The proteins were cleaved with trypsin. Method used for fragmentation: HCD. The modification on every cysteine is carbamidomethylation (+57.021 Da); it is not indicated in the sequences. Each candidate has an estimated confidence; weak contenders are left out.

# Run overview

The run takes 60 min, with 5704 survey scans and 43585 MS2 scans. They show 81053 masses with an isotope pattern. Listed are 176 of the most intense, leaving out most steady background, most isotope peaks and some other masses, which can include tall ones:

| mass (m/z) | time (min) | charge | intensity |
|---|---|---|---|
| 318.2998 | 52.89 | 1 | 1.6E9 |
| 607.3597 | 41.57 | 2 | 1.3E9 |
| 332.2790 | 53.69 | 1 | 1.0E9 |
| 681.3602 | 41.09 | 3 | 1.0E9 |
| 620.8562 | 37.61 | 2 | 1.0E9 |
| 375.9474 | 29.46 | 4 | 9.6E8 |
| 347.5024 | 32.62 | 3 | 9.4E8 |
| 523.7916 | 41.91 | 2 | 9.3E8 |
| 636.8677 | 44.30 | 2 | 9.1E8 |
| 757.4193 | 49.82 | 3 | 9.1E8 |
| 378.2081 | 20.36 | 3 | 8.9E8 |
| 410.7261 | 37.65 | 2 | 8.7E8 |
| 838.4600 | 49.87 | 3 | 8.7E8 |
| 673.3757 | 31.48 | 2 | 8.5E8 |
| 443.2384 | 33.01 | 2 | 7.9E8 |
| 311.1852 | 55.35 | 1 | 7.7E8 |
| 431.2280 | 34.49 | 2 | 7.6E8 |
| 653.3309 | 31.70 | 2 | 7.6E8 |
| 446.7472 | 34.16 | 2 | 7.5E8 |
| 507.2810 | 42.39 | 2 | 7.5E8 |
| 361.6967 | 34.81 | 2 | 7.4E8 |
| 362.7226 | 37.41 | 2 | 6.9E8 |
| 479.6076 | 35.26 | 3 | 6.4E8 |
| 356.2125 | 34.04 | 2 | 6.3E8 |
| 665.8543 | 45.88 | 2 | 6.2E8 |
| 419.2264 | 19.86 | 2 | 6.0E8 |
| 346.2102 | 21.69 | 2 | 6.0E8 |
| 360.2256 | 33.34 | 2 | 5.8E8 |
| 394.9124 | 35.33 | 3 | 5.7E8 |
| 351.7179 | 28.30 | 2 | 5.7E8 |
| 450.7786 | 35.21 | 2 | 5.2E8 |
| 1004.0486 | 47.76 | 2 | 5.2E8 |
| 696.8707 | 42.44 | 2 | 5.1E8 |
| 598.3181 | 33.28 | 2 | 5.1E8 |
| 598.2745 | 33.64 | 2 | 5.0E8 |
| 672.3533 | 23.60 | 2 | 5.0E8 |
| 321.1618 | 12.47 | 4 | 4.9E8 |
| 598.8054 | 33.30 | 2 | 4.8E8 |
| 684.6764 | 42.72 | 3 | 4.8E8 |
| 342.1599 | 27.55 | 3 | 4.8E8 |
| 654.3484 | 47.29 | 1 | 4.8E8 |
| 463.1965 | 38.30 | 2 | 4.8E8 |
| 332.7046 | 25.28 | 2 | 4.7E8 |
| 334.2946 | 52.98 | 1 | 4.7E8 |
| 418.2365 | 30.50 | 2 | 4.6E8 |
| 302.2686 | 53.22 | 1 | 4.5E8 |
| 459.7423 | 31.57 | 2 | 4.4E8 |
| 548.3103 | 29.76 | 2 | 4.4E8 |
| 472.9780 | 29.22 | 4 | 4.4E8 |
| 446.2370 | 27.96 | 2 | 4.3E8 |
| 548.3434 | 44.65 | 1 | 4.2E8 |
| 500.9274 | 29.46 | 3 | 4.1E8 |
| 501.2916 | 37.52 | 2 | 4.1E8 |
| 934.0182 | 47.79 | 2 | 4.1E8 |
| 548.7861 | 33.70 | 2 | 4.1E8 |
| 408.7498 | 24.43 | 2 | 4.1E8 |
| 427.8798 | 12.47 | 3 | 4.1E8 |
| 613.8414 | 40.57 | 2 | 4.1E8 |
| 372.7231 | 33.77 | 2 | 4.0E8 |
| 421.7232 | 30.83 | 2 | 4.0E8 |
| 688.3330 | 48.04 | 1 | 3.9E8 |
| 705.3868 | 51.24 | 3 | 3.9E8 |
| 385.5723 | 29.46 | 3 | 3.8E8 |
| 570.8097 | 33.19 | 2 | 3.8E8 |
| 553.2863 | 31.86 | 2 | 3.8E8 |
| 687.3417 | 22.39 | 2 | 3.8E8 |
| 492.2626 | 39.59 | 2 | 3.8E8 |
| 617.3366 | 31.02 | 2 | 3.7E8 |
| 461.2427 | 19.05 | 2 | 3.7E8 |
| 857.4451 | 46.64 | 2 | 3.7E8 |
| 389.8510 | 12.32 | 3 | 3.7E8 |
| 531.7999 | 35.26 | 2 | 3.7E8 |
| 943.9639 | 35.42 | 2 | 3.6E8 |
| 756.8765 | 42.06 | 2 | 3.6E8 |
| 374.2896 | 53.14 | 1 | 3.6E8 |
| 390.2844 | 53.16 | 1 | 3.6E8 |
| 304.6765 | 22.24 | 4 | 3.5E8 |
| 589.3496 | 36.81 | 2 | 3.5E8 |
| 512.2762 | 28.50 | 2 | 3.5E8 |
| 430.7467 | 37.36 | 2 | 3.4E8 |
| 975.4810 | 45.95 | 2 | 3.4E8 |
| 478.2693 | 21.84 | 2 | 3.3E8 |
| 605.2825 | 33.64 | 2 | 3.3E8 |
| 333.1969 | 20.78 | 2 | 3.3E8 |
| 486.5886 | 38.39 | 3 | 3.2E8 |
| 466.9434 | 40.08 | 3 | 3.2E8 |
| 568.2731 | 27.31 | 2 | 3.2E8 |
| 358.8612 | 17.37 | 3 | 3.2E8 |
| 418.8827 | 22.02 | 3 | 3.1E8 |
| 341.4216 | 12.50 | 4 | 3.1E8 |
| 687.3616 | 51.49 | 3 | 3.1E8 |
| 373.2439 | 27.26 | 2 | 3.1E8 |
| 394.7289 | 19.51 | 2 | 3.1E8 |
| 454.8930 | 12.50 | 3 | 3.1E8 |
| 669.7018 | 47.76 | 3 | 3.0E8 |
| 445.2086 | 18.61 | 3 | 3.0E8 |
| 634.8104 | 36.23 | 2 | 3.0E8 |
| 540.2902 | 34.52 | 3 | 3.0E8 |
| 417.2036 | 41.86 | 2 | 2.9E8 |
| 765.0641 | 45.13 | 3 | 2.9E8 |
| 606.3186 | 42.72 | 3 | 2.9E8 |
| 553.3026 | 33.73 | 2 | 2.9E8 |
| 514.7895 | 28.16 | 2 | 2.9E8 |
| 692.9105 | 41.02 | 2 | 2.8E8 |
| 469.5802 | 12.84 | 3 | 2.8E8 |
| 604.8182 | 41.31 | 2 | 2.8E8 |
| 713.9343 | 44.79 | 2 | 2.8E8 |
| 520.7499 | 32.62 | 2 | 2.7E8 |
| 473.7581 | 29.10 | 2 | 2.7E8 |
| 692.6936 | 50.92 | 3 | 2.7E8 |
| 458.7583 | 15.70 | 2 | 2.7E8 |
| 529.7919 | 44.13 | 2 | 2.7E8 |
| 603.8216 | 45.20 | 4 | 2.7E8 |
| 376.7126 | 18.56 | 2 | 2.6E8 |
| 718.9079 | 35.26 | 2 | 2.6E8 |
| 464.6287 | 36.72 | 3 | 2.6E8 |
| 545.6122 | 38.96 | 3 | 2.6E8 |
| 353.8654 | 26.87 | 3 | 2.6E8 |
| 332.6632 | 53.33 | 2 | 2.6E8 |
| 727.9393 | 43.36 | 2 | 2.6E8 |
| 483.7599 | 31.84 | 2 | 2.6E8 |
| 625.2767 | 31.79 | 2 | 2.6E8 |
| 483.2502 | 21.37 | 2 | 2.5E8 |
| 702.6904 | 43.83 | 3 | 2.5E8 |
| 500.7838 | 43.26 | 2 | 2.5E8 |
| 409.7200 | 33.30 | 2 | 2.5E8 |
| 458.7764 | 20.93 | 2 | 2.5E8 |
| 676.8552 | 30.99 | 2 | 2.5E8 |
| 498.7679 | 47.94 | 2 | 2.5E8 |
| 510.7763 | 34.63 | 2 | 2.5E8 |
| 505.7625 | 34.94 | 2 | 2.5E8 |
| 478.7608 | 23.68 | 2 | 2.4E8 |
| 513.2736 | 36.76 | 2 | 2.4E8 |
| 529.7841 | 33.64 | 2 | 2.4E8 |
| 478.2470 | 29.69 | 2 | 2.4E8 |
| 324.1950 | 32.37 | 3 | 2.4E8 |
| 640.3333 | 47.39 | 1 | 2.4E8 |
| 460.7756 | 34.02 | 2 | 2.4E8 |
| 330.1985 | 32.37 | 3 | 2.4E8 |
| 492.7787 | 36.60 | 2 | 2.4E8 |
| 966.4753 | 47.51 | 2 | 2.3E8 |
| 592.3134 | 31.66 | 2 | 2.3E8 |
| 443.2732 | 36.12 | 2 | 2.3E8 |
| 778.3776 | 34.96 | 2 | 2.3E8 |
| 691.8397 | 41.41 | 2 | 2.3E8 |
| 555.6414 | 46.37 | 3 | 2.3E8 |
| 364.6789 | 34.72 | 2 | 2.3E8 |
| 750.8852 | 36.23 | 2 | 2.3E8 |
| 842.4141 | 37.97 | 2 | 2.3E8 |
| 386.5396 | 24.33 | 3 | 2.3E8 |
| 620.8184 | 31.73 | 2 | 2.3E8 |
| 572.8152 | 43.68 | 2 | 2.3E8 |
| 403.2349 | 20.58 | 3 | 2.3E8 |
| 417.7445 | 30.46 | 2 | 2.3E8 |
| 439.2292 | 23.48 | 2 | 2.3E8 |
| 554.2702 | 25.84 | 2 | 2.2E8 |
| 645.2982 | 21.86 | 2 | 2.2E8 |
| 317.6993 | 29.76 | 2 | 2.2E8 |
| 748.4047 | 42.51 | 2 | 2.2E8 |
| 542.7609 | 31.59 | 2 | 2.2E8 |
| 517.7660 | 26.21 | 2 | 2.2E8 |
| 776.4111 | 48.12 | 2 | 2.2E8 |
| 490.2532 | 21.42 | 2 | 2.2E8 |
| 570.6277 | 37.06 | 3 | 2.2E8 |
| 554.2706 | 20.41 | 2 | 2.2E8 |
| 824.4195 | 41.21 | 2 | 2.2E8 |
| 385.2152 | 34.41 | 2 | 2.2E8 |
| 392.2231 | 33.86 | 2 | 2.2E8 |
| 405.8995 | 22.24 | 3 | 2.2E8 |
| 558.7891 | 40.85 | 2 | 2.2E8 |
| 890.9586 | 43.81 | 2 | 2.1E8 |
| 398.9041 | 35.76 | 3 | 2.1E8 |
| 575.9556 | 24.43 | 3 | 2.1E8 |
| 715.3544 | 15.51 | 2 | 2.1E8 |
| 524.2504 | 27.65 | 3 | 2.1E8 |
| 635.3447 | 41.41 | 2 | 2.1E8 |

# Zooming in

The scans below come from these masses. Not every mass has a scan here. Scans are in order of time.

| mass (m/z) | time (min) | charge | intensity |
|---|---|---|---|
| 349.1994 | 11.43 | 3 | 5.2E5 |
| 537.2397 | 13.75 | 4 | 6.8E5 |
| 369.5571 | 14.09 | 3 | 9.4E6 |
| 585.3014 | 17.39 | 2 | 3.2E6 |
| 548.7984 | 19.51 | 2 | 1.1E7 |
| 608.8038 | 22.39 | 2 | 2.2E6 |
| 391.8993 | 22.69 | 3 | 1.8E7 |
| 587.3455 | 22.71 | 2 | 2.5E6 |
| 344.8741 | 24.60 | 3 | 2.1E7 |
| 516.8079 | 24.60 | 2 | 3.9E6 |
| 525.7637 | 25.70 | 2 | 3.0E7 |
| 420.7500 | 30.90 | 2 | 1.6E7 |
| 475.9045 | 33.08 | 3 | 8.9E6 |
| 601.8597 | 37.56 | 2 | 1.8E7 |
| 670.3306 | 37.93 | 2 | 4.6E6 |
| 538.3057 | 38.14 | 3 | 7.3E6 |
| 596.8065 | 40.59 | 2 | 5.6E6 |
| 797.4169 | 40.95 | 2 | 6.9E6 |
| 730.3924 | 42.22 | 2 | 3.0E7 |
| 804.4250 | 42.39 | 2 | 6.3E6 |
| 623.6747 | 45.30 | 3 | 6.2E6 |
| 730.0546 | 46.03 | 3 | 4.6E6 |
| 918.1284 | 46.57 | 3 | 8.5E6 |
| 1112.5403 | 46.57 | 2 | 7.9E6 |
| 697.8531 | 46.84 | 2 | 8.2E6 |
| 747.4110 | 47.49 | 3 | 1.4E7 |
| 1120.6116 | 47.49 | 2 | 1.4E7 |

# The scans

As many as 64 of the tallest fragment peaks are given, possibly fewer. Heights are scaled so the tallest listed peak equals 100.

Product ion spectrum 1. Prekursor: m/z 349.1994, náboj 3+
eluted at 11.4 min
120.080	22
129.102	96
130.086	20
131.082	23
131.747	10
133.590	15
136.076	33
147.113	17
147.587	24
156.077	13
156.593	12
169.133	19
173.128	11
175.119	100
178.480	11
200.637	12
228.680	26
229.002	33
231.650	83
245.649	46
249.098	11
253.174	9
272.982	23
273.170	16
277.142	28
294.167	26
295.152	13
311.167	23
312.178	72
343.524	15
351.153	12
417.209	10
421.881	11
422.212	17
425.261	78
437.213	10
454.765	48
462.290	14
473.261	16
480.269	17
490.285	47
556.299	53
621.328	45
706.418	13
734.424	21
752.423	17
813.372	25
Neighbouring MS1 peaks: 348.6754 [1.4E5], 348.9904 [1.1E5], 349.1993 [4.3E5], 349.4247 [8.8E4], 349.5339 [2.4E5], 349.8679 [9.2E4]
Identified fragments:
y1: 175.119
y2: 312.178
y2++: 156.593
y3: 425.261
y4: 556.299
y6: 752.423
y7++: 454.765
b2: 294.167
b2++: 147.587
b4: 490.285
b4++: 245.649
b5: 621.328
b5++: 311.167
y2-NH3: 295.152
b2-NH3: 277.142
b4-NH3: 473.261
a4: 462.290
prec-NH3+++: 343.524
Peptide: HRPVMIHR
Confidence: confident, 99%

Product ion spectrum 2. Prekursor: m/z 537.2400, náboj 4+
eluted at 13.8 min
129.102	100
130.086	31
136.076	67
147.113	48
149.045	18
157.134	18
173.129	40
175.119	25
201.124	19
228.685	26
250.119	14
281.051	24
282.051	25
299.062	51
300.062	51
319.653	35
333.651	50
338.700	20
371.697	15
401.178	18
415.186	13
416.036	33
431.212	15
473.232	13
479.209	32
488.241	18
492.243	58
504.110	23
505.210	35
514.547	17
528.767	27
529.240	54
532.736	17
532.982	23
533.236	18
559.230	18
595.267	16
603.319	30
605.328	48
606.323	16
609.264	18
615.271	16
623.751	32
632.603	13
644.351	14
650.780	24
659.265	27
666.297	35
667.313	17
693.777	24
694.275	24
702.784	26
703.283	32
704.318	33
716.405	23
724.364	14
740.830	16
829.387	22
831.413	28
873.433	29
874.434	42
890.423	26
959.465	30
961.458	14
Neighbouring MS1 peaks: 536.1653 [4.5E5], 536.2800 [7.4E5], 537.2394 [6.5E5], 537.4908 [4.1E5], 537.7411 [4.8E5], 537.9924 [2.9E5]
Identified fragments:
y1: 147.113
y5: 492.243
y6: 605.328
y7++: 371.697
y11++: 595.267
y13++: 740.830
b3: 401.178
b5: 529.240
b6: 666.297
b6++: 333.651
b7++: 415.186
b8++: 479.209
b9++: 559.230
b10++: 623.751
b11++: 659.265
b12++: 702.784
b13+++: 514.547
b16+++: 609.264
y1-H2O: 129.102
y1-NH3: 130.086
y12-NH3++: 650.780
b12-H2O++: 693.777
b12-NH3++: 694.275
prec-H2O++++: 532.736
prec-NH3++++: 532.982
Y immonium: 136.076
prec-NH3++++ 13C: 533.236
b12++ 13C: 703.283
Peptide: REDAGHYQCEASHLGNSSK
Confidence: confident, 99%

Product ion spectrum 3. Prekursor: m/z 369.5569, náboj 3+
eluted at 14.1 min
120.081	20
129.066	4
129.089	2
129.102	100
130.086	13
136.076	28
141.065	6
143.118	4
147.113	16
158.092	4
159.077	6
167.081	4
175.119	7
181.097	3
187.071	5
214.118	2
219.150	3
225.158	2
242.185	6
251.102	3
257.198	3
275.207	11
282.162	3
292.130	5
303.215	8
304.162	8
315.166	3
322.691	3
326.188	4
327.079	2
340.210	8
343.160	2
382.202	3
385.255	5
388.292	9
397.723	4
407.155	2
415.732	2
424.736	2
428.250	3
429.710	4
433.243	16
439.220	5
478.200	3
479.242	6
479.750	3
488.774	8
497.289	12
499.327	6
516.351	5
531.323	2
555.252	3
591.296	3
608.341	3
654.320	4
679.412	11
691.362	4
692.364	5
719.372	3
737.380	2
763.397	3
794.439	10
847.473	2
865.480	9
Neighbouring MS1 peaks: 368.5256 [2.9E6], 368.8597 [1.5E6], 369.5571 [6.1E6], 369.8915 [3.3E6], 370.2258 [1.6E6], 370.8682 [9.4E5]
Identified fragments:
y1: 147.113
y2: 275.207
y3: 388.292
y4: 516.351
y5: 679.412
y5++: 340.210
y6: 794.439
y6++: 397.723
y7: 865.480
y7++: 433.243
y8++: 497.289
b2: 242.185
b4: 428.250
b6: 719.372
y1-H2O: 129.102
y1-NH3: 130.086
y2-H2O: 257.198
y4-NH3: 499.327
y7-H2O: 847.473
y8-NH3++: 488.774
b2-NH3: 225.158
int(KAD): 315.166
int(DYQ): 407.155
Y immonium: 136.076
Peptide: LKADYQIKK
Confidence: confident, 99%

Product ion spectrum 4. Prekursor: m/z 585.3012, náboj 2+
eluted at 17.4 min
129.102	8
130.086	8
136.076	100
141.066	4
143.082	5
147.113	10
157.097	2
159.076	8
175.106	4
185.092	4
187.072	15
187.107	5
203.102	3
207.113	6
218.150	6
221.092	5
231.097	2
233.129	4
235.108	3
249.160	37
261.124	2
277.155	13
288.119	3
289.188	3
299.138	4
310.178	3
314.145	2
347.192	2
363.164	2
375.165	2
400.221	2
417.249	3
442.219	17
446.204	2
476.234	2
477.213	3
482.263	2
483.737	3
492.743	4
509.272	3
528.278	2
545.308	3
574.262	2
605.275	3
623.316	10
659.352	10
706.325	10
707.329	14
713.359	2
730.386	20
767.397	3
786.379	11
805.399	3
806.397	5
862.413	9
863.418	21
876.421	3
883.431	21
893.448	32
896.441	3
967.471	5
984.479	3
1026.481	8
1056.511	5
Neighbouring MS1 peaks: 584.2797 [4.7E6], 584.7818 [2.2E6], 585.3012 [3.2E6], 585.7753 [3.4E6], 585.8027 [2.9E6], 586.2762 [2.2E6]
Identified fragments:
y1: 147.113
y2: 218.150
y3: 289.188
y4: 417.249
y5: 545.308
y6: 659.352
y7: 730.386
y8: 893.448
y9: 1056.511
b2: 277.155
y1-H2O: 129.102
y1-NH3: 130.086
y4-NH3: 400.221
y5-NH3: 528.278
y7-NH3: 713.359
y8-NH3: 876.421
a2: 249.160
int(AA): 143.082
int(YA-CO): 207.113
int(YA): 235.108
int(ANQ): 314.145
int(YANQ): 477.213
Y immonium: 136.076
Peptide: LYYANQQAAK
Confidence: confident, 99%

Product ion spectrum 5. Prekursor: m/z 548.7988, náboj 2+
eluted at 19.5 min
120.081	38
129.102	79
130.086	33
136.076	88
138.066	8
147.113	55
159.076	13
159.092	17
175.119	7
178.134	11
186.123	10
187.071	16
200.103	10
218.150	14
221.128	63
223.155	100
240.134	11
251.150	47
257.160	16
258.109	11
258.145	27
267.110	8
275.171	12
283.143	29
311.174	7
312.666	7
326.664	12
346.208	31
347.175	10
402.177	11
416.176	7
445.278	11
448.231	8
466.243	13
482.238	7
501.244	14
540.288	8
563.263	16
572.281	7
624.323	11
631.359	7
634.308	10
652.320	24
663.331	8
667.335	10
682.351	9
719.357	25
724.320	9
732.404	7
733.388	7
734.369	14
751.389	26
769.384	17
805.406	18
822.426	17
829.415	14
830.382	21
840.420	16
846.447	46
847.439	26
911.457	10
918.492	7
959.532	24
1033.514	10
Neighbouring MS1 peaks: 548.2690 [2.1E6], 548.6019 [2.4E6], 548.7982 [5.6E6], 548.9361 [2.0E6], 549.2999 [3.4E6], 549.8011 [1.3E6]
Identified fragments:
y1: 147.113
y2: 275.171
y3: 346.208
y4: 445.278
y5: 631.359
y6: 732.404
y7: 846.447
y8: 959.532
b2: 251.150
b4: 466.243
b5: 652.320
b5++: 326.664
b6: 751.389
b7: 822.426
y1-H2O: 129.102
y1-NH3: 130.086
y2-H2O: 257.160
y2-NH3: 258.145
y7-NH3: 829.415
b4-H2O: 448.231
b5-H2O: 634.308
b6-NH3: 734.369
b7-NH3: 805.406
a2: 223.155
a5: 624.323
prec-NH3++: 540.288
int(AQ): 200.103
int(NTW): 402.177
int(NTWV): 501.244
W immonium: 159.092
Peptide: HINTWVAQK
Confidence: confident, 99%

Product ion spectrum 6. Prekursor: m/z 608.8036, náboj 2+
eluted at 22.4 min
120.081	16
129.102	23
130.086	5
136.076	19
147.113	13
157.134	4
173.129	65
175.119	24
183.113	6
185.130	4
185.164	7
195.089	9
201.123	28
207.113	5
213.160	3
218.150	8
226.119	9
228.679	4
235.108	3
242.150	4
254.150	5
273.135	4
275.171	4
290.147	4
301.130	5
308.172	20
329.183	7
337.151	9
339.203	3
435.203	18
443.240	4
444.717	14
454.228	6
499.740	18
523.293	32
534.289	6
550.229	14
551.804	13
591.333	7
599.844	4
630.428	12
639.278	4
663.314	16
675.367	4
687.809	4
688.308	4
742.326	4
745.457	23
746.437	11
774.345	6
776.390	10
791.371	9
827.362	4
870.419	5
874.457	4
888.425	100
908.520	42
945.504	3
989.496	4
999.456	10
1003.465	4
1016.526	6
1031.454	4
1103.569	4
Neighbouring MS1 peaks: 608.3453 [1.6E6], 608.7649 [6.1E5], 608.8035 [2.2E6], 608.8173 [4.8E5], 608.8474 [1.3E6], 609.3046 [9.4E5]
Identified fragments:
y1: 147.113
y2: 218.150
y3: 275.171
y4: 435.203
y5: 550.229
y6: 663.314
y7: 791.371
y8: 888.425
y8++: 444.717
b2: 201.123
b3: 329.183
b9: 999.456
y1-H2O: 129.102
y1-NH3: 130.086
y7-NH3: 774.345
y8-H2O: 870.419
y9-H2O++: 499.740
b2-H2O: 183.113
a2: 173.129
int(QP): 226.119
int(LQ): 242.150
int(LQP): 339.203
int(PQLD): 454.228
Peptide: SLQPQLDCGAK
Confidence: confident, 99%

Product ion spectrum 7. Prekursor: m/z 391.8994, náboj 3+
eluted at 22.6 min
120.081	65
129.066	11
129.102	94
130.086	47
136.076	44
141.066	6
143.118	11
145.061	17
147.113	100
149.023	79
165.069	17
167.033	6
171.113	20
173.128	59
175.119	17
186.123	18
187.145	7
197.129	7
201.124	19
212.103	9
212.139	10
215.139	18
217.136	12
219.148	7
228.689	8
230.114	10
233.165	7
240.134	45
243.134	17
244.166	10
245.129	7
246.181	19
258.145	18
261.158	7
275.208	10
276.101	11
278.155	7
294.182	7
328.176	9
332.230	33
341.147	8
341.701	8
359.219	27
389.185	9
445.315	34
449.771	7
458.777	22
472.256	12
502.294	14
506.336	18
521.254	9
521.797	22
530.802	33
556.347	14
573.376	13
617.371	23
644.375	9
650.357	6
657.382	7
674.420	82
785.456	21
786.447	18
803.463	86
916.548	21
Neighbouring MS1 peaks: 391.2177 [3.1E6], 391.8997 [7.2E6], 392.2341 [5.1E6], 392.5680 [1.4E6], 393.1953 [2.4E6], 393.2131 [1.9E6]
Identified fragments:
y1: 147.113
y2: 275.208
y3: 332.230
y4: 445.315
y5: 573.376
y6: 674.420
y7: 803.463
y8: 916.548
y8++: 458.777
y9++: 502.294
y10++: 530.802
b2: 171.113
b3: 258.145
y1-H2O: 129.102
y1-NH3: 130.086
y5-NH3: 556.347
y7-H2O: 785.456
y8-H2O++: 449.771
y10-H2O++: 521.797
b3-H2O: 240.134
a2: 143.118
int(GS): 145.061
int(SL-CO): 173.128
int(GK): 186.123
int(SL): 201.124
int(TQ-H2O): 212.103
int(LE-CO): 215.139
int(TQ): 230.114
int(LE): 243.134
Peptide: IGSLETQLGKK
Confidence: confident, 99%

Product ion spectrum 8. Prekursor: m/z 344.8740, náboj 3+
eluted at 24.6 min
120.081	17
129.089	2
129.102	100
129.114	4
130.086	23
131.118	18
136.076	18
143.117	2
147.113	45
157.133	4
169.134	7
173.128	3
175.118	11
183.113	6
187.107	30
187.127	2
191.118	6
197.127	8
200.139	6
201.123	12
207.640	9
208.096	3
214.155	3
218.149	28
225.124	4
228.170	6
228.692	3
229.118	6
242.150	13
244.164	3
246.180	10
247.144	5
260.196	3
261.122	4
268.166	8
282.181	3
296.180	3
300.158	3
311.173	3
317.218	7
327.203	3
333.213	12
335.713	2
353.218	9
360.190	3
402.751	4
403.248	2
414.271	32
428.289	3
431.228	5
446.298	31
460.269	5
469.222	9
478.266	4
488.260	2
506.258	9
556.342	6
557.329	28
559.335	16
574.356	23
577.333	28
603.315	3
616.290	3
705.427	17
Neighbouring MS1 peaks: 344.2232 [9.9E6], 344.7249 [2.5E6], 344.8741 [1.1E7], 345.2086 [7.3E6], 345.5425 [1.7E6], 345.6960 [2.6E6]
Identified fragments:
y1: 147.113
y2: 218.149
y3: 317.218
y4: 414.271
y4++: 207.640
y5: 577.333
y6: 705.427
y6++: 353.218
y7++: 402.751
y8++: 460.269
b2: 229.118
y1-H2O: 129.102
y1-NH3: 130.086
y2-H2O: 200.139
a2: 201.123
int(PVA): 268.166
int(YPV): 360.190
int(YPVA): 431.228
int(DVKY): 506.258
Y immonium: 136.076
Peptide: LDVKYPVAK
Confidence: confident, 99%

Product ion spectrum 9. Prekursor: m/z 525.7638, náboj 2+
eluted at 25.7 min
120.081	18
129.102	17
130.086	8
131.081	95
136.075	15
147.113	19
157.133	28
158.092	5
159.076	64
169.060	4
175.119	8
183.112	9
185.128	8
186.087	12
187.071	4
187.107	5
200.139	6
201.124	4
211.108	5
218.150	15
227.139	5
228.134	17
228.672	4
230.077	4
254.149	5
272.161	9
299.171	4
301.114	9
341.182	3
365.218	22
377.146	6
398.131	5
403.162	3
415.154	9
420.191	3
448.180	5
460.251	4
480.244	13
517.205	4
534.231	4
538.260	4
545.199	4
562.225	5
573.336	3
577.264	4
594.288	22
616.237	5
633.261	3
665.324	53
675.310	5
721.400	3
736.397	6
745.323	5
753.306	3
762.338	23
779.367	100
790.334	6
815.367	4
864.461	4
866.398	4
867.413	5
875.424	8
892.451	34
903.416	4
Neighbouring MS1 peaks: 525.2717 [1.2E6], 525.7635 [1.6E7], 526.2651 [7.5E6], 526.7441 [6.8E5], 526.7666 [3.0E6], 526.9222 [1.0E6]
Identified fragments:
y1: 147.113
y2: 218.150
y3: 365.218
y4: 480.244
y5: 594.288
y6: 665.324
y7: 779.367
y8: 892.451
b2: 159.076
b3: 272.161
y1-H2O: 129.102
y1-NH3: 130.086
y2-H2O: 200.139
y2-NH3: 201.124
y5-NH3: 577.264
y7-NH3: 762.338
y8-NH3: 875.424
b3-H2O: 254.149
b8-H2O: 815.367
a2: 131.081
int(AL-CO): 157.133
int(NA-CO): 158.092
int(AL): 185.128
int(NA): 186.087
int(LN): 228.134
int(ND): 230.077
int(ALN): 299.171
int(AND): 301.114
int(NDF): 377.146
int(NAND): 415.154
int(ANDF): 448.180
F immonium: 120.081
Peptide: SALNANDFAK
Confidence: confident, 99%

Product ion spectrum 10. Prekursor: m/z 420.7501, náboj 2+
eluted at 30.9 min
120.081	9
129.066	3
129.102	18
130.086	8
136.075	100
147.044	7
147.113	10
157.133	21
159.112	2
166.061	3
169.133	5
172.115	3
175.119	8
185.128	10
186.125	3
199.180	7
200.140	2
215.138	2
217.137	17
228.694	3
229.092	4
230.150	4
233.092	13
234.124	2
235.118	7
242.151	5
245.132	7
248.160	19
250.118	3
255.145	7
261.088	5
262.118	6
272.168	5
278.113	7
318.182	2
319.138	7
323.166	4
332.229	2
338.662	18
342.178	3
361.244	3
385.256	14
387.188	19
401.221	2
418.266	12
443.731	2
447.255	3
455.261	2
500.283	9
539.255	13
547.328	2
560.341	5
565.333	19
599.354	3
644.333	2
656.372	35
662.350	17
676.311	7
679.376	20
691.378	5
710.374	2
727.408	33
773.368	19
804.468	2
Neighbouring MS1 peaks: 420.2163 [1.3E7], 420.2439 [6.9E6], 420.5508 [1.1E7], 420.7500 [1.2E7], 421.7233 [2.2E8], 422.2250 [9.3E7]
Identified fragments:
y1: 175.119
y2: 272.168
y3: 401.221
y4: 500.283
y5: 599.354
y6: 727.408
b2: 242.151
y2-NH3: 255.145
y6-NH3: 710.374
Peptide: LQVVEPR
Confidence: fairly confident, 85%

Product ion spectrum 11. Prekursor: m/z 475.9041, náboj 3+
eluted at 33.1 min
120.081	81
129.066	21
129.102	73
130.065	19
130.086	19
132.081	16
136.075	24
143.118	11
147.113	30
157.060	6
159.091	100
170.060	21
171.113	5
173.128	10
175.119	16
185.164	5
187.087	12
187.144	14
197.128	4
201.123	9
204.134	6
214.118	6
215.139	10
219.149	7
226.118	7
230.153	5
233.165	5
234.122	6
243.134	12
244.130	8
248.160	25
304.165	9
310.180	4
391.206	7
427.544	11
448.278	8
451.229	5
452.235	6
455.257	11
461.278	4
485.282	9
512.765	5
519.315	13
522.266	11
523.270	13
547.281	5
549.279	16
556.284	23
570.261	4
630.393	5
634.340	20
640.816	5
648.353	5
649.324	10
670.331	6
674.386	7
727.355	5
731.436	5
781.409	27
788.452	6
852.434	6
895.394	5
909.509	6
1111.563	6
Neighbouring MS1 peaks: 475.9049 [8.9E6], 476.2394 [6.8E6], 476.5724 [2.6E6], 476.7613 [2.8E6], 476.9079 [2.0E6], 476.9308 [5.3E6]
Identified fragments:
y1: 147.113
y2: 248.160
y4: 448.278
y5: 519.315
y6: 634.340
y7: 781.409
y7++: 391.206
y8: 909.509
y8++: 455.257
y9++: 512.765
y10: 1111.563
y10++: 556.284
y11++: 649.324
b2: 129.066
y1-H2O: 129.102
y1-NH3: 130.086
y2-H2O: 230.153
y10-H2O++: 547.281
y11-NH3++: 640.816
int(SL-CO): 173.128
int(LT-CO): 187.144
int(LT-H2O): 197.128
int(SL): 201.123
int(LT): 215.139
int(DK): 244.130
F immonium: 120.081
W immonium: 159.091
Peptide: GAWSDKFDASLTK
Confidence: confident, 99%

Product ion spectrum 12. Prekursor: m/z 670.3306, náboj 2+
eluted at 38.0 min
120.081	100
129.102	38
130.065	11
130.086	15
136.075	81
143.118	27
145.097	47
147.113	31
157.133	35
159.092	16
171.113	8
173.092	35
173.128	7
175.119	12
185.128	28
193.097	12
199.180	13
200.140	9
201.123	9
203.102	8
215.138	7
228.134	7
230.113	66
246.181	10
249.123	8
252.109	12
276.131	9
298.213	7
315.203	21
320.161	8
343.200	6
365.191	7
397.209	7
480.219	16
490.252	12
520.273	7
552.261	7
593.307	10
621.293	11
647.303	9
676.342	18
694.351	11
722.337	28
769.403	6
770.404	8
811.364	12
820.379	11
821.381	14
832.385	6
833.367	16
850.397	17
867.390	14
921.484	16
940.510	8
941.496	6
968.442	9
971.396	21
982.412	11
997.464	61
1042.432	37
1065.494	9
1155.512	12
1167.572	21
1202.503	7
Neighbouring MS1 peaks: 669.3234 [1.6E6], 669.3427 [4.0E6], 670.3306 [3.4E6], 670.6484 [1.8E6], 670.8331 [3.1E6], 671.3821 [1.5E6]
Identified fragments:
y1: 147.113
y2: 246.181
y4: 490.252
y5: 621.293
y6: 722.337
y8: 997.464
y10: 1167.572
b2: 173.092
b3: 230.113
b4: 343.200
y1-H2O: 129.102
y1-NH3: 130.086
y7-H2O: 832.385
y7-NH3: 833.367
a2: 145.097
a4: 315.203
int(GI-CO): 143.118
int(GI): 171.113
F immonium: 120.081
Peptide: TAGIFQTMDEVK
Confidence: confident, 99%

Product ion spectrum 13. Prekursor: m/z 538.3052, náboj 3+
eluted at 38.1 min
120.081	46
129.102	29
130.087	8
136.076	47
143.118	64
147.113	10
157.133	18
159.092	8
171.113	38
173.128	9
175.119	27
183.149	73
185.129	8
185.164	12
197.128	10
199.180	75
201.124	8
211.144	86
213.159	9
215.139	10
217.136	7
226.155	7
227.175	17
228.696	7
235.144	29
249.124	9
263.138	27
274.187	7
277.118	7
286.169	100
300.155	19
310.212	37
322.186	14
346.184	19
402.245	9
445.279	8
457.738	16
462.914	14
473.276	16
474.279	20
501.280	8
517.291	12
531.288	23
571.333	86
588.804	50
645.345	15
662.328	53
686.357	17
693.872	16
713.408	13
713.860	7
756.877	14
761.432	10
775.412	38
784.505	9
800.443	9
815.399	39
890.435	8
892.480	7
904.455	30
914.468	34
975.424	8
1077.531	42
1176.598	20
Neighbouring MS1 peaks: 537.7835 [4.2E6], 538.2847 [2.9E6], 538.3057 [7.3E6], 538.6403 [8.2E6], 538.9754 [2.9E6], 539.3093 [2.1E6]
Identified fragments:
y1: 175.119
y3: 346.184
y4: 474.279
y5: 571.333
y5++: 286.169
y6: 686.357
y7: 815.399
y8: 914.468
y8++: 457.738
y9: 1077.531
y10: 1176.598
y10++: 588.804
y11++: 645.345
y12++: 693.872
y12+++: 462.914
b2: 227.175
a2: 199.180
int(IP-CO): 183.149
int(LV-CO): 185.164
int(IP): 211.144
int(LV): 213.159
int(PK): 226.155
int(VY-CO): 235.144
int(VY): 263.138
int(PLV): 310.212
int(PLVY): 473.276
Y immonium: 136.076
Peptide: LIPLVYVEDPKGNR
Confidence: confident, 99%

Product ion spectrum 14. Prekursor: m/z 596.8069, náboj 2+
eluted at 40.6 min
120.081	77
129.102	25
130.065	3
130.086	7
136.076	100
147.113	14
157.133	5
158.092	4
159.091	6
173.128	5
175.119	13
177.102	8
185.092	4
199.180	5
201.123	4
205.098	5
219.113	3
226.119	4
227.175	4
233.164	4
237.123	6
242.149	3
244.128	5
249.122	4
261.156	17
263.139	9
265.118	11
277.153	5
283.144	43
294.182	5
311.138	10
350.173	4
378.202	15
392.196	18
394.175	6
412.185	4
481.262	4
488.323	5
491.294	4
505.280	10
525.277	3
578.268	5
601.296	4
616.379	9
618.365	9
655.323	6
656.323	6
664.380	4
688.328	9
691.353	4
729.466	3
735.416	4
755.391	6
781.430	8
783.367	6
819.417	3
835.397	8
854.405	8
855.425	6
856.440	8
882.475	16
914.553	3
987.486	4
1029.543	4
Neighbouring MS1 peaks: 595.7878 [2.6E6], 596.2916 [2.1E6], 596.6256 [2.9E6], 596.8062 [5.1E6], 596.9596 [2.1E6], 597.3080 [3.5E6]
Identified fragments:
y1: 147.113
y2: 261.156
y3: 392.196
y4: 505.280
y5: 618.365
y6: 781.430
y7: 882.475
y8: 1029.543
b2: 311.138
b3: 412.185
b5: 688.328
y1-H2O: 129.102
y1-NH3: 130.086
y2-NH3: 244.128
b3-H2O: 394.175
a2: 283.144
int(LI-CO): 199.180
int(LI): 227.175
int(TY-CO): 237.123
int(FT): 249.122
int(TY): 265.118
int(YL): 277.153
int(TYL): 378.202
F immonium: 120.081
Y immonium: 136.076
Peptide: YFTYLIMNK
Confidence: confident, 99%

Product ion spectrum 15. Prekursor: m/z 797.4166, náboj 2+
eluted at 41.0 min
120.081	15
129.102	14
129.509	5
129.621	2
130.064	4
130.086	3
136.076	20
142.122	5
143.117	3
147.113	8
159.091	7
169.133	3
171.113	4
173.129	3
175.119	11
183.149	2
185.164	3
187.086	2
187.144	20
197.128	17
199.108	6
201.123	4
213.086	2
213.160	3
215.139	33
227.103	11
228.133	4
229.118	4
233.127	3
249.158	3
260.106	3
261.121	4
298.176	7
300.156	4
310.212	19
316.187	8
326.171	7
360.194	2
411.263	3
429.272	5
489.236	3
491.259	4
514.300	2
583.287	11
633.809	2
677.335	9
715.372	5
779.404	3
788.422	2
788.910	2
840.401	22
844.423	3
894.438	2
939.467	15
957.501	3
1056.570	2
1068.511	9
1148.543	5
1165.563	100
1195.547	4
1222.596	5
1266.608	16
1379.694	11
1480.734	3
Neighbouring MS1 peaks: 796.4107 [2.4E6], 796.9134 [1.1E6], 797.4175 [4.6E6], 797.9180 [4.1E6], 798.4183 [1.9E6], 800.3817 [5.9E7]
Identified fragments:
y1: 175.119
y4: 491.259
y5: 677.335
y6: 840.401
y7: 939.467
y8: 1068.511
y9: 1165.563
y9++: 583.287
y10: 1266.608
y10++: 633.809
y11: 1379.694
y12: 1480.734
b2: 215.139
b4: 429.272
y9-NH3: 1148.543
b2-H2O: 197.128
b3-H2O: 310.212
b4-H2O: 411.263
a2: 187.144
prec-NH3++: 788.910
int(TP-CO): 171.113
int(TP): 199.108
int(EV-CO): 201.123
int(PE): 227.103
int(EV): 229.118
int(TIT-H2O): 298.176
int(TIT): 316.187
int(PEV): 326.171
int(PEVY): 489.236
Y immonium: 136.076
W immonium: 159.091
Peptide: LTITPEVYWNTTR
Confidence: confident, 99%

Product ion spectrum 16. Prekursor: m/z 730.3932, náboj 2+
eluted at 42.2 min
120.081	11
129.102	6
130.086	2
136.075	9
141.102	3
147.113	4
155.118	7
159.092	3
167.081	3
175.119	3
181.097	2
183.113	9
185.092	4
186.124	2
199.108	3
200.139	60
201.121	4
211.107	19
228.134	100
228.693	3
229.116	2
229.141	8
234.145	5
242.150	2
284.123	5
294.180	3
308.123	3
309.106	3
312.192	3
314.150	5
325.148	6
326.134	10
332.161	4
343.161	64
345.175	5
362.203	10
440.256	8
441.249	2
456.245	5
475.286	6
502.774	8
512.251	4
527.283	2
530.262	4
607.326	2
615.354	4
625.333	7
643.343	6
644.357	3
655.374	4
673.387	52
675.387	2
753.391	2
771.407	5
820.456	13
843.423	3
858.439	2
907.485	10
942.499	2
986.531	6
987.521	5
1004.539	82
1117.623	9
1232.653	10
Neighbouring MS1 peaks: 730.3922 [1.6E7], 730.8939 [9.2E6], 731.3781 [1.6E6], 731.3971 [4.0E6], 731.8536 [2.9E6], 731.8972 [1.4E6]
Identified fragments:
y1: 147.113
y2: 234.145
y3: 362.203
y4: 475.286
y6: 673.387
y7: 820.456
y8: 907.485
y9: 1004.539
y9++: 502.774
y10: 1117.623
y11: 1232.653
b2: 228.134
b3: 343.161
b4: 456.245
y1-H2O: 129.102
y1-NH3: 130.086
y3-NH3: 345.175
y6-H2O: 655.374
y9-H2O: 986.531
y9-NH3: 987.521
b2-NH3: 211.107
b3-H2O: 325.148
b3-NH3: 326.134
a2: 200.139
int(PS-H2O): 167.081
int(PT-H2O): 181.097
int(PS): 185.092
int(PT): 199.108
int(LD): 229.116
int(IQ): 242.150
int(PTI-H2O): 294.180
int(PTI): 312.192
int(PSF-H2O): 314.150
int(PSF): 332.161
int(PTIQS): 527.283
int(PSFPT): 530.262
int(PSFPTI): 643.343
F immonium: 120.081
Peptide: NLDLPSFPTIQSK
Confidence: confident, 99%

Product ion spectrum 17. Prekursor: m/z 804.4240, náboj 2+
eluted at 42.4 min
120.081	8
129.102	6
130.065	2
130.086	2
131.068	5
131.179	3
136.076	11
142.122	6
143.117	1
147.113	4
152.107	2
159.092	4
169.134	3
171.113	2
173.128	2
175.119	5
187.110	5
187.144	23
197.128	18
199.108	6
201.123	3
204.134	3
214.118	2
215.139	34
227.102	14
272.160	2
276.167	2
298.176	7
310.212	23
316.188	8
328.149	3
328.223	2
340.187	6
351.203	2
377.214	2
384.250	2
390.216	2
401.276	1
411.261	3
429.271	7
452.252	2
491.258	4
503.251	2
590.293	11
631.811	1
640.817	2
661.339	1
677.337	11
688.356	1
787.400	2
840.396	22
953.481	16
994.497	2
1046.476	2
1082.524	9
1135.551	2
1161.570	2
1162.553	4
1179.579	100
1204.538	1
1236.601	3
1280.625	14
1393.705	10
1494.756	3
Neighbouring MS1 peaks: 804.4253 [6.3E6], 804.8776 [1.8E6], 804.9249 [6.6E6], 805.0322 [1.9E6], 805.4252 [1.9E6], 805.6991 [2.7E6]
Identified fragments:
y1: 175.119
y2: 276.167
y3: 377.214
y4: 491.258
y5: 677.337
y6: 840.396
y8: 1082.524
y9: 1179.579
y9++: 590.293
y10: 1280.625
y10++: 640.817
y11: 1393.705
y12: 1494.756
b2: 215.139
b3: 328.223
b4: 429.271
y9-H2O: 1161.570
y9-NH3: 1162.553
y10-H2O++: 631.811
y11-H2O++: 688.356
b2-H2O: 197.128
b3-H2O: 310.212
b4-H2O: 411.261
a2: 187.144
a4: 401.276
int(TP-CO): 171.113
int(TP): 199.108
int(TIT-H2O): 298.176
int(TIT): 316.188
int(PE(me)V): 340.187
int(PE(me)VY): 503.251
Y immonium: 136.076
W immonium: 159.092
Peptide: LTITPE(me)VYWNTTR
Confidence: doubtful, 30%

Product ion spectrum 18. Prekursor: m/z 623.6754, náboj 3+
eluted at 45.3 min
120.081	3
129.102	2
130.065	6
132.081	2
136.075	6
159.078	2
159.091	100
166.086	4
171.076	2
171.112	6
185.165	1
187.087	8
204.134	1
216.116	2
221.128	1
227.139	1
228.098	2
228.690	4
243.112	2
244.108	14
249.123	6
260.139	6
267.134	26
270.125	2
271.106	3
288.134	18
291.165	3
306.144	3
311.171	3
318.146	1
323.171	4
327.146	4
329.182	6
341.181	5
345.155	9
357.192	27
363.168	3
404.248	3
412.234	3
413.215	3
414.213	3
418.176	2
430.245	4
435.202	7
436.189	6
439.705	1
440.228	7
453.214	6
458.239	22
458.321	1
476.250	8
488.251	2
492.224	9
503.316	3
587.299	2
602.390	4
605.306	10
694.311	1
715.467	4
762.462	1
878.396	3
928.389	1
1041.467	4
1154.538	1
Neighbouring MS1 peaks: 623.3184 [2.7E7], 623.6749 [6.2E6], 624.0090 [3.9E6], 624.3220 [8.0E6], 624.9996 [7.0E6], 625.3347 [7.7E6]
Identified fragments:
y2: 204.134
y3: 291.165
y4: 404.248
y5: 503.316
y6: 602.390
y7: 715.467
b8: 878.396
b8++: 439.705
b9: 1041.467
b10: 1154.538
y1-H2O: 129.102
Y immonium: 136.075
Peptide: LPQHTDADYILVVLSGK
Confidence: fairly confident, 90%

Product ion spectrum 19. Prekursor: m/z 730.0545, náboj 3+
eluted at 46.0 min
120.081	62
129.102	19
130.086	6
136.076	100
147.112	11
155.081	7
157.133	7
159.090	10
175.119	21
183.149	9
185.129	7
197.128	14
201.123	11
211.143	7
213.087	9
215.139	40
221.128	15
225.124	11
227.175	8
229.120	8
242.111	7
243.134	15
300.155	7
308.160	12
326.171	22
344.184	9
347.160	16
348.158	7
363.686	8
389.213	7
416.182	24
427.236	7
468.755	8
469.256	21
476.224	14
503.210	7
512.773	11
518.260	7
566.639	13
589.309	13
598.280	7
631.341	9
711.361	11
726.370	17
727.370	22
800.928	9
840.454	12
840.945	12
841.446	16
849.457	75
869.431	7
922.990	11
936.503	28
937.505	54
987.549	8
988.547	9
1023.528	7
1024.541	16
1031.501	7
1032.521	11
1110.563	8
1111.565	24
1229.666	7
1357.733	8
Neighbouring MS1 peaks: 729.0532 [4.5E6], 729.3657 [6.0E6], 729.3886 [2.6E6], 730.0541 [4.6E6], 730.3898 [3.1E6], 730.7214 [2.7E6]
Identified fragments:
y1: 147.112
y3: 389.213
y4: 518.260
y5: 631.341
y8: 987.549
y10: 1229.666
y11: 1357.733
y14++: 800.928
y15++: 849.457
y16++: 922.990
b2: 243.134
b3: 344.184
y1-H2O: 129.102
y1-NH3: 130.086
y15-H2O++: 840.454
y15-NH3++: 840.945
b2-H2O: 225.124
b3-H2O: 326.171
a2: 215.139
int(PGSVQE): 598.280
F immonium: 120.081
y15-NH3++ 13C: 841.446
y8 13C: 988.547
Peptide: ELTFPGSVQEIDKLLENQK
Confidence: confident, 99%

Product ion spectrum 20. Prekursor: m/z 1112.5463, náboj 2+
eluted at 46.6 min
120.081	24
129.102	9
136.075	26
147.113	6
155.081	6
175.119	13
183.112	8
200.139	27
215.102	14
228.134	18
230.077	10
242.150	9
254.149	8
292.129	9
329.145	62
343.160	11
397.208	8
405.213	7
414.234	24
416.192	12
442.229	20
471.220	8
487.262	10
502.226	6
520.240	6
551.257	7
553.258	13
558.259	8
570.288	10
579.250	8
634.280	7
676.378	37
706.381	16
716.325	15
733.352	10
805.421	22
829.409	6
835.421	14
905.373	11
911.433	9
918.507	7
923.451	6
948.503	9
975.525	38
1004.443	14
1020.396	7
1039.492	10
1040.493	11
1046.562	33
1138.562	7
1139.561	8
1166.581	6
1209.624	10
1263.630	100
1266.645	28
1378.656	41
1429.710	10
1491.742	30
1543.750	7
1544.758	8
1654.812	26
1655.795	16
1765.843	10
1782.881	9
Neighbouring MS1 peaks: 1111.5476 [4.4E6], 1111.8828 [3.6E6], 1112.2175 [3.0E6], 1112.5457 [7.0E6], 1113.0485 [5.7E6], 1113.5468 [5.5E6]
Identified fragments:
y1: 147.113
y6: 706.381
y7: 835.421
y8: 948.503
y10: 1166.581
y11: 1263.630
y12: 1378.656
y13: 1491.742
y14: 1654.812
b2: 215.102
b3: 329.145
b4: 442.229
b5: 570.288
b6: 733.352
y1-H2O: 129.102
y15-NH3: 1765.843
b5-NH3: 553.258
b6-NH3: 716.325
b7-NH3: 829.409
a4: 414.234
int(NI-CO): 200.139
int(NI): 228.134
int(DN): 230.077
int(IQ): 242.150
int(QY): 292.129
int(DNI): 343.160
int(IQY): 405.213
int(DNIQ): 471.220
int(QYLD): 520.240
int(PSMIE): 558.259
Y immonium: 136.075
Peptide: VDNIQYLDPSMIESMEVLK
Confidence: confident, 99%

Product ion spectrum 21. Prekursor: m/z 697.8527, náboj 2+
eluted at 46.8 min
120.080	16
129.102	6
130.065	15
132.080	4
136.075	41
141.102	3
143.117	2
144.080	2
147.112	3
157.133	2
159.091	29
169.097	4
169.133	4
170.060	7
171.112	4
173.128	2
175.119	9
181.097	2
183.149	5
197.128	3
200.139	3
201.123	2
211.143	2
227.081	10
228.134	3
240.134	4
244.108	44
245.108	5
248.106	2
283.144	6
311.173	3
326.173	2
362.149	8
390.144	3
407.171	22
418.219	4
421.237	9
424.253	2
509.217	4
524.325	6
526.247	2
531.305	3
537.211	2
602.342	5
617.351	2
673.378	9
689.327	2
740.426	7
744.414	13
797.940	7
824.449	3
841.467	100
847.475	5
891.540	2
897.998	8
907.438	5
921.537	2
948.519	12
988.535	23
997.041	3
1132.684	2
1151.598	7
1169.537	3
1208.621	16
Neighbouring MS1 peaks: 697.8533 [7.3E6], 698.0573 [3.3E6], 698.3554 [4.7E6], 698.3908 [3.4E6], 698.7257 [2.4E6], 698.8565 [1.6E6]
Identified fragments:
y1: 175.119
y3: 418.219
y4: 531.305
y5: 602.342
y6: 673.378
y7: 744.414
y8: 841.467
y8++: 421.237
y9: 988.535
y10: 1151.598
y11: 1208.621
b2: 244.108
b3: 407.171
int(PA-CO): 141.102
int(LG-CO): 143.117
int(PA): 169.097
int(LG): 171.112
int(PAA): 240.134
int(PAAA): 311.173
int(PAAAL): 424.253
F immonium: 120.080
Y immonium: 136.075
W immonium: 159.091
Peptide: WGYFPAAALGWR
Confidence: confident, 99%

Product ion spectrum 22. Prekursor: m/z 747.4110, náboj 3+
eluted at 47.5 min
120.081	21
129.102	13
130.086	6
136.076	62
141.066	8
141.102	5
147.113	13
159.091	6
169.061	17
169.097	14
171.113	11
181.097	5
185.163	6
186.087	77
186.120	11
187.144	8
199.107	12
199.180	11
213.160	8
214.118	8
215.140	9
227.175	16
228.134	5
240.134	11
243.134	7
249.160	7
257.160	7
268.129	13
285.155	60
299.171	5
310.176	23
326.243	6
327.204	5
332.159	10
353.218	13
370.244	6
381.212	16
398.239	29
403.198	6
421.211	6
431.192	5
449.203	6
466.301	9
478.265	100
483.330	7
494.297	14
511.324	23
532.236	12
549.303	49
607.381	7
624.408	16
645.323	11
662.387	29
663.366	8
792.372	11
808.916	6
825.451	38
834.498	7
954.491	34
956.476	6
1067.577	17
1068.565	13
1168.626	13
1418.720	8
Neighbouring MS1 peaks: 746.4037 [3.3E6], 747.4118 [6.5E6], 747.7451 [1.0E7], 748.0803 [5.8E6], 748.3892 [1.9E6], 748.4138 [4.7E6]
Identified fragments:
y1: 147.113
y2: 310.176
y3: 381.212
y4: 478.265
y5: 549.303
y6: 662.387
y7: 825.451
y8: 954.491
y9: 1067.577
y10: 1168.626
y12: 1418.720
y14++: 808.916
b2: 186.087
b3: 285.155
b4: 398.239
b5: 511.324
b6: 624.408
y1-H2O: 129.102
y1-NH3: 130.086
b2-NH3: 169.061
b3-NH3: 268.129
b5-NH3: 494.297
b6-NH3: 607.381
a3: 257.160
a4: 370.244
a5: 483.330
int(AP-CO): 141.102
int(AP): 169.097
int(PT-CO): 171.113
int(PT-H2O): 181.097
int(VL-CO): 185.163
int(TL-CO): 187.144
int(PT): 199.107
int(LL-CO): 199.180
int(VL): 213.160
int(NV): 214.118
int(TL): 215.140
int(LL): 227.175
int(APA): 240.134
int(LE): 243.134
int(VLL): 326.243
int(NVL): 327.204
int(PAY): 332.159
int(LAPA): 353.218
int(APAY): 403.198
int(PTSY): 449.203
Y immonium: 136.076
Peptide: ANVLLLPTSYTLEYLAPAYK
Confidence: confident, 99%

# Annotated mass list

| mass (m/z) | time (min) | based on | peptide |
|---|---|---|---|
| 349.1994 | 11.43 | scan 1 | HRPVMIHR |
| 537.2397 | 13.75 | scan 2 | REDAGHYQCEASHLGNSSK |
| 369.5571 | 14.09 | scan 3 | LKADYQIKK |
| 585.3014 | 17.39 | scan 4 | LYYANQQAAK |
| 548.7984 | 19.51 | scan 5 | HINTWVAQK |
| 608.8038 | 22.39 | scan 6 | SLQPQLDCGAK |
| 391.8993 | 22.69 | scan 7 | IGSLETQLGKK |
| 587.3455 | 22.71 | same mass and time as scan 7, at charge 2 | IGSLETQLGKK |
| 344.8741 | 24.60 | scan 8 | LDVKYPVAK |
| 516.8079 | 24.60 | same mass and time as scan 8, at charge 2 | LDVKYPVAK |
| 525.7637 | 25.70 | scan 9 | SALNANDFAK |
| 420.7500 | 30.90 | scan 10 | LQVVEPR |
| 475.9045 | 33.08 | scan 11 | GAWSDKFDASLTK |
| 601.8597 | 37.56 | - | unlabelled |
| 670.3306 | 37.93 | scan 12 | TAGIFQTMDEVK |
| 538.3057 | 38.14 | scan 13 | LIPLVYVEDPKGNR |
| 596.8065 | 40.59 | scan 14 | YFTYLIMNK |
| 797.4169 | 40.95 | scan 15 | LTITPEVYWNTTR |
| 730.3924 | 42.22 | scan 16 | NLDLPSFPTIQSK |
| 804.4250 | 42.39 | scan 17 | LTITPE(me)VYWNTTR (only a guess) |
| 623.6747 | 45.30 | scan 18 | LPQHTDADYILVVLSGK |
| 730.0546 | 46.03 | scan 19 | ELTFPGSVQEIDKLLENQK |
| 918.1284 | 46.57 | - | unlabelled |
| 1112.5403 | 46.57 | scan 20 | VDNIQYLDPSMIESMEVLK |
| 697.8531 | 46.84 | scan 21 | WGYFPAAALGWR |
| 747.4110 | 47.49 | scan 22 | ANVLLLPTSYTLEYLAPAYK |
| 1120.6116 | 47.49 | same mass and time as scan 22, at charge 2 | ANVLLLPTSYTLEYLAPAYK |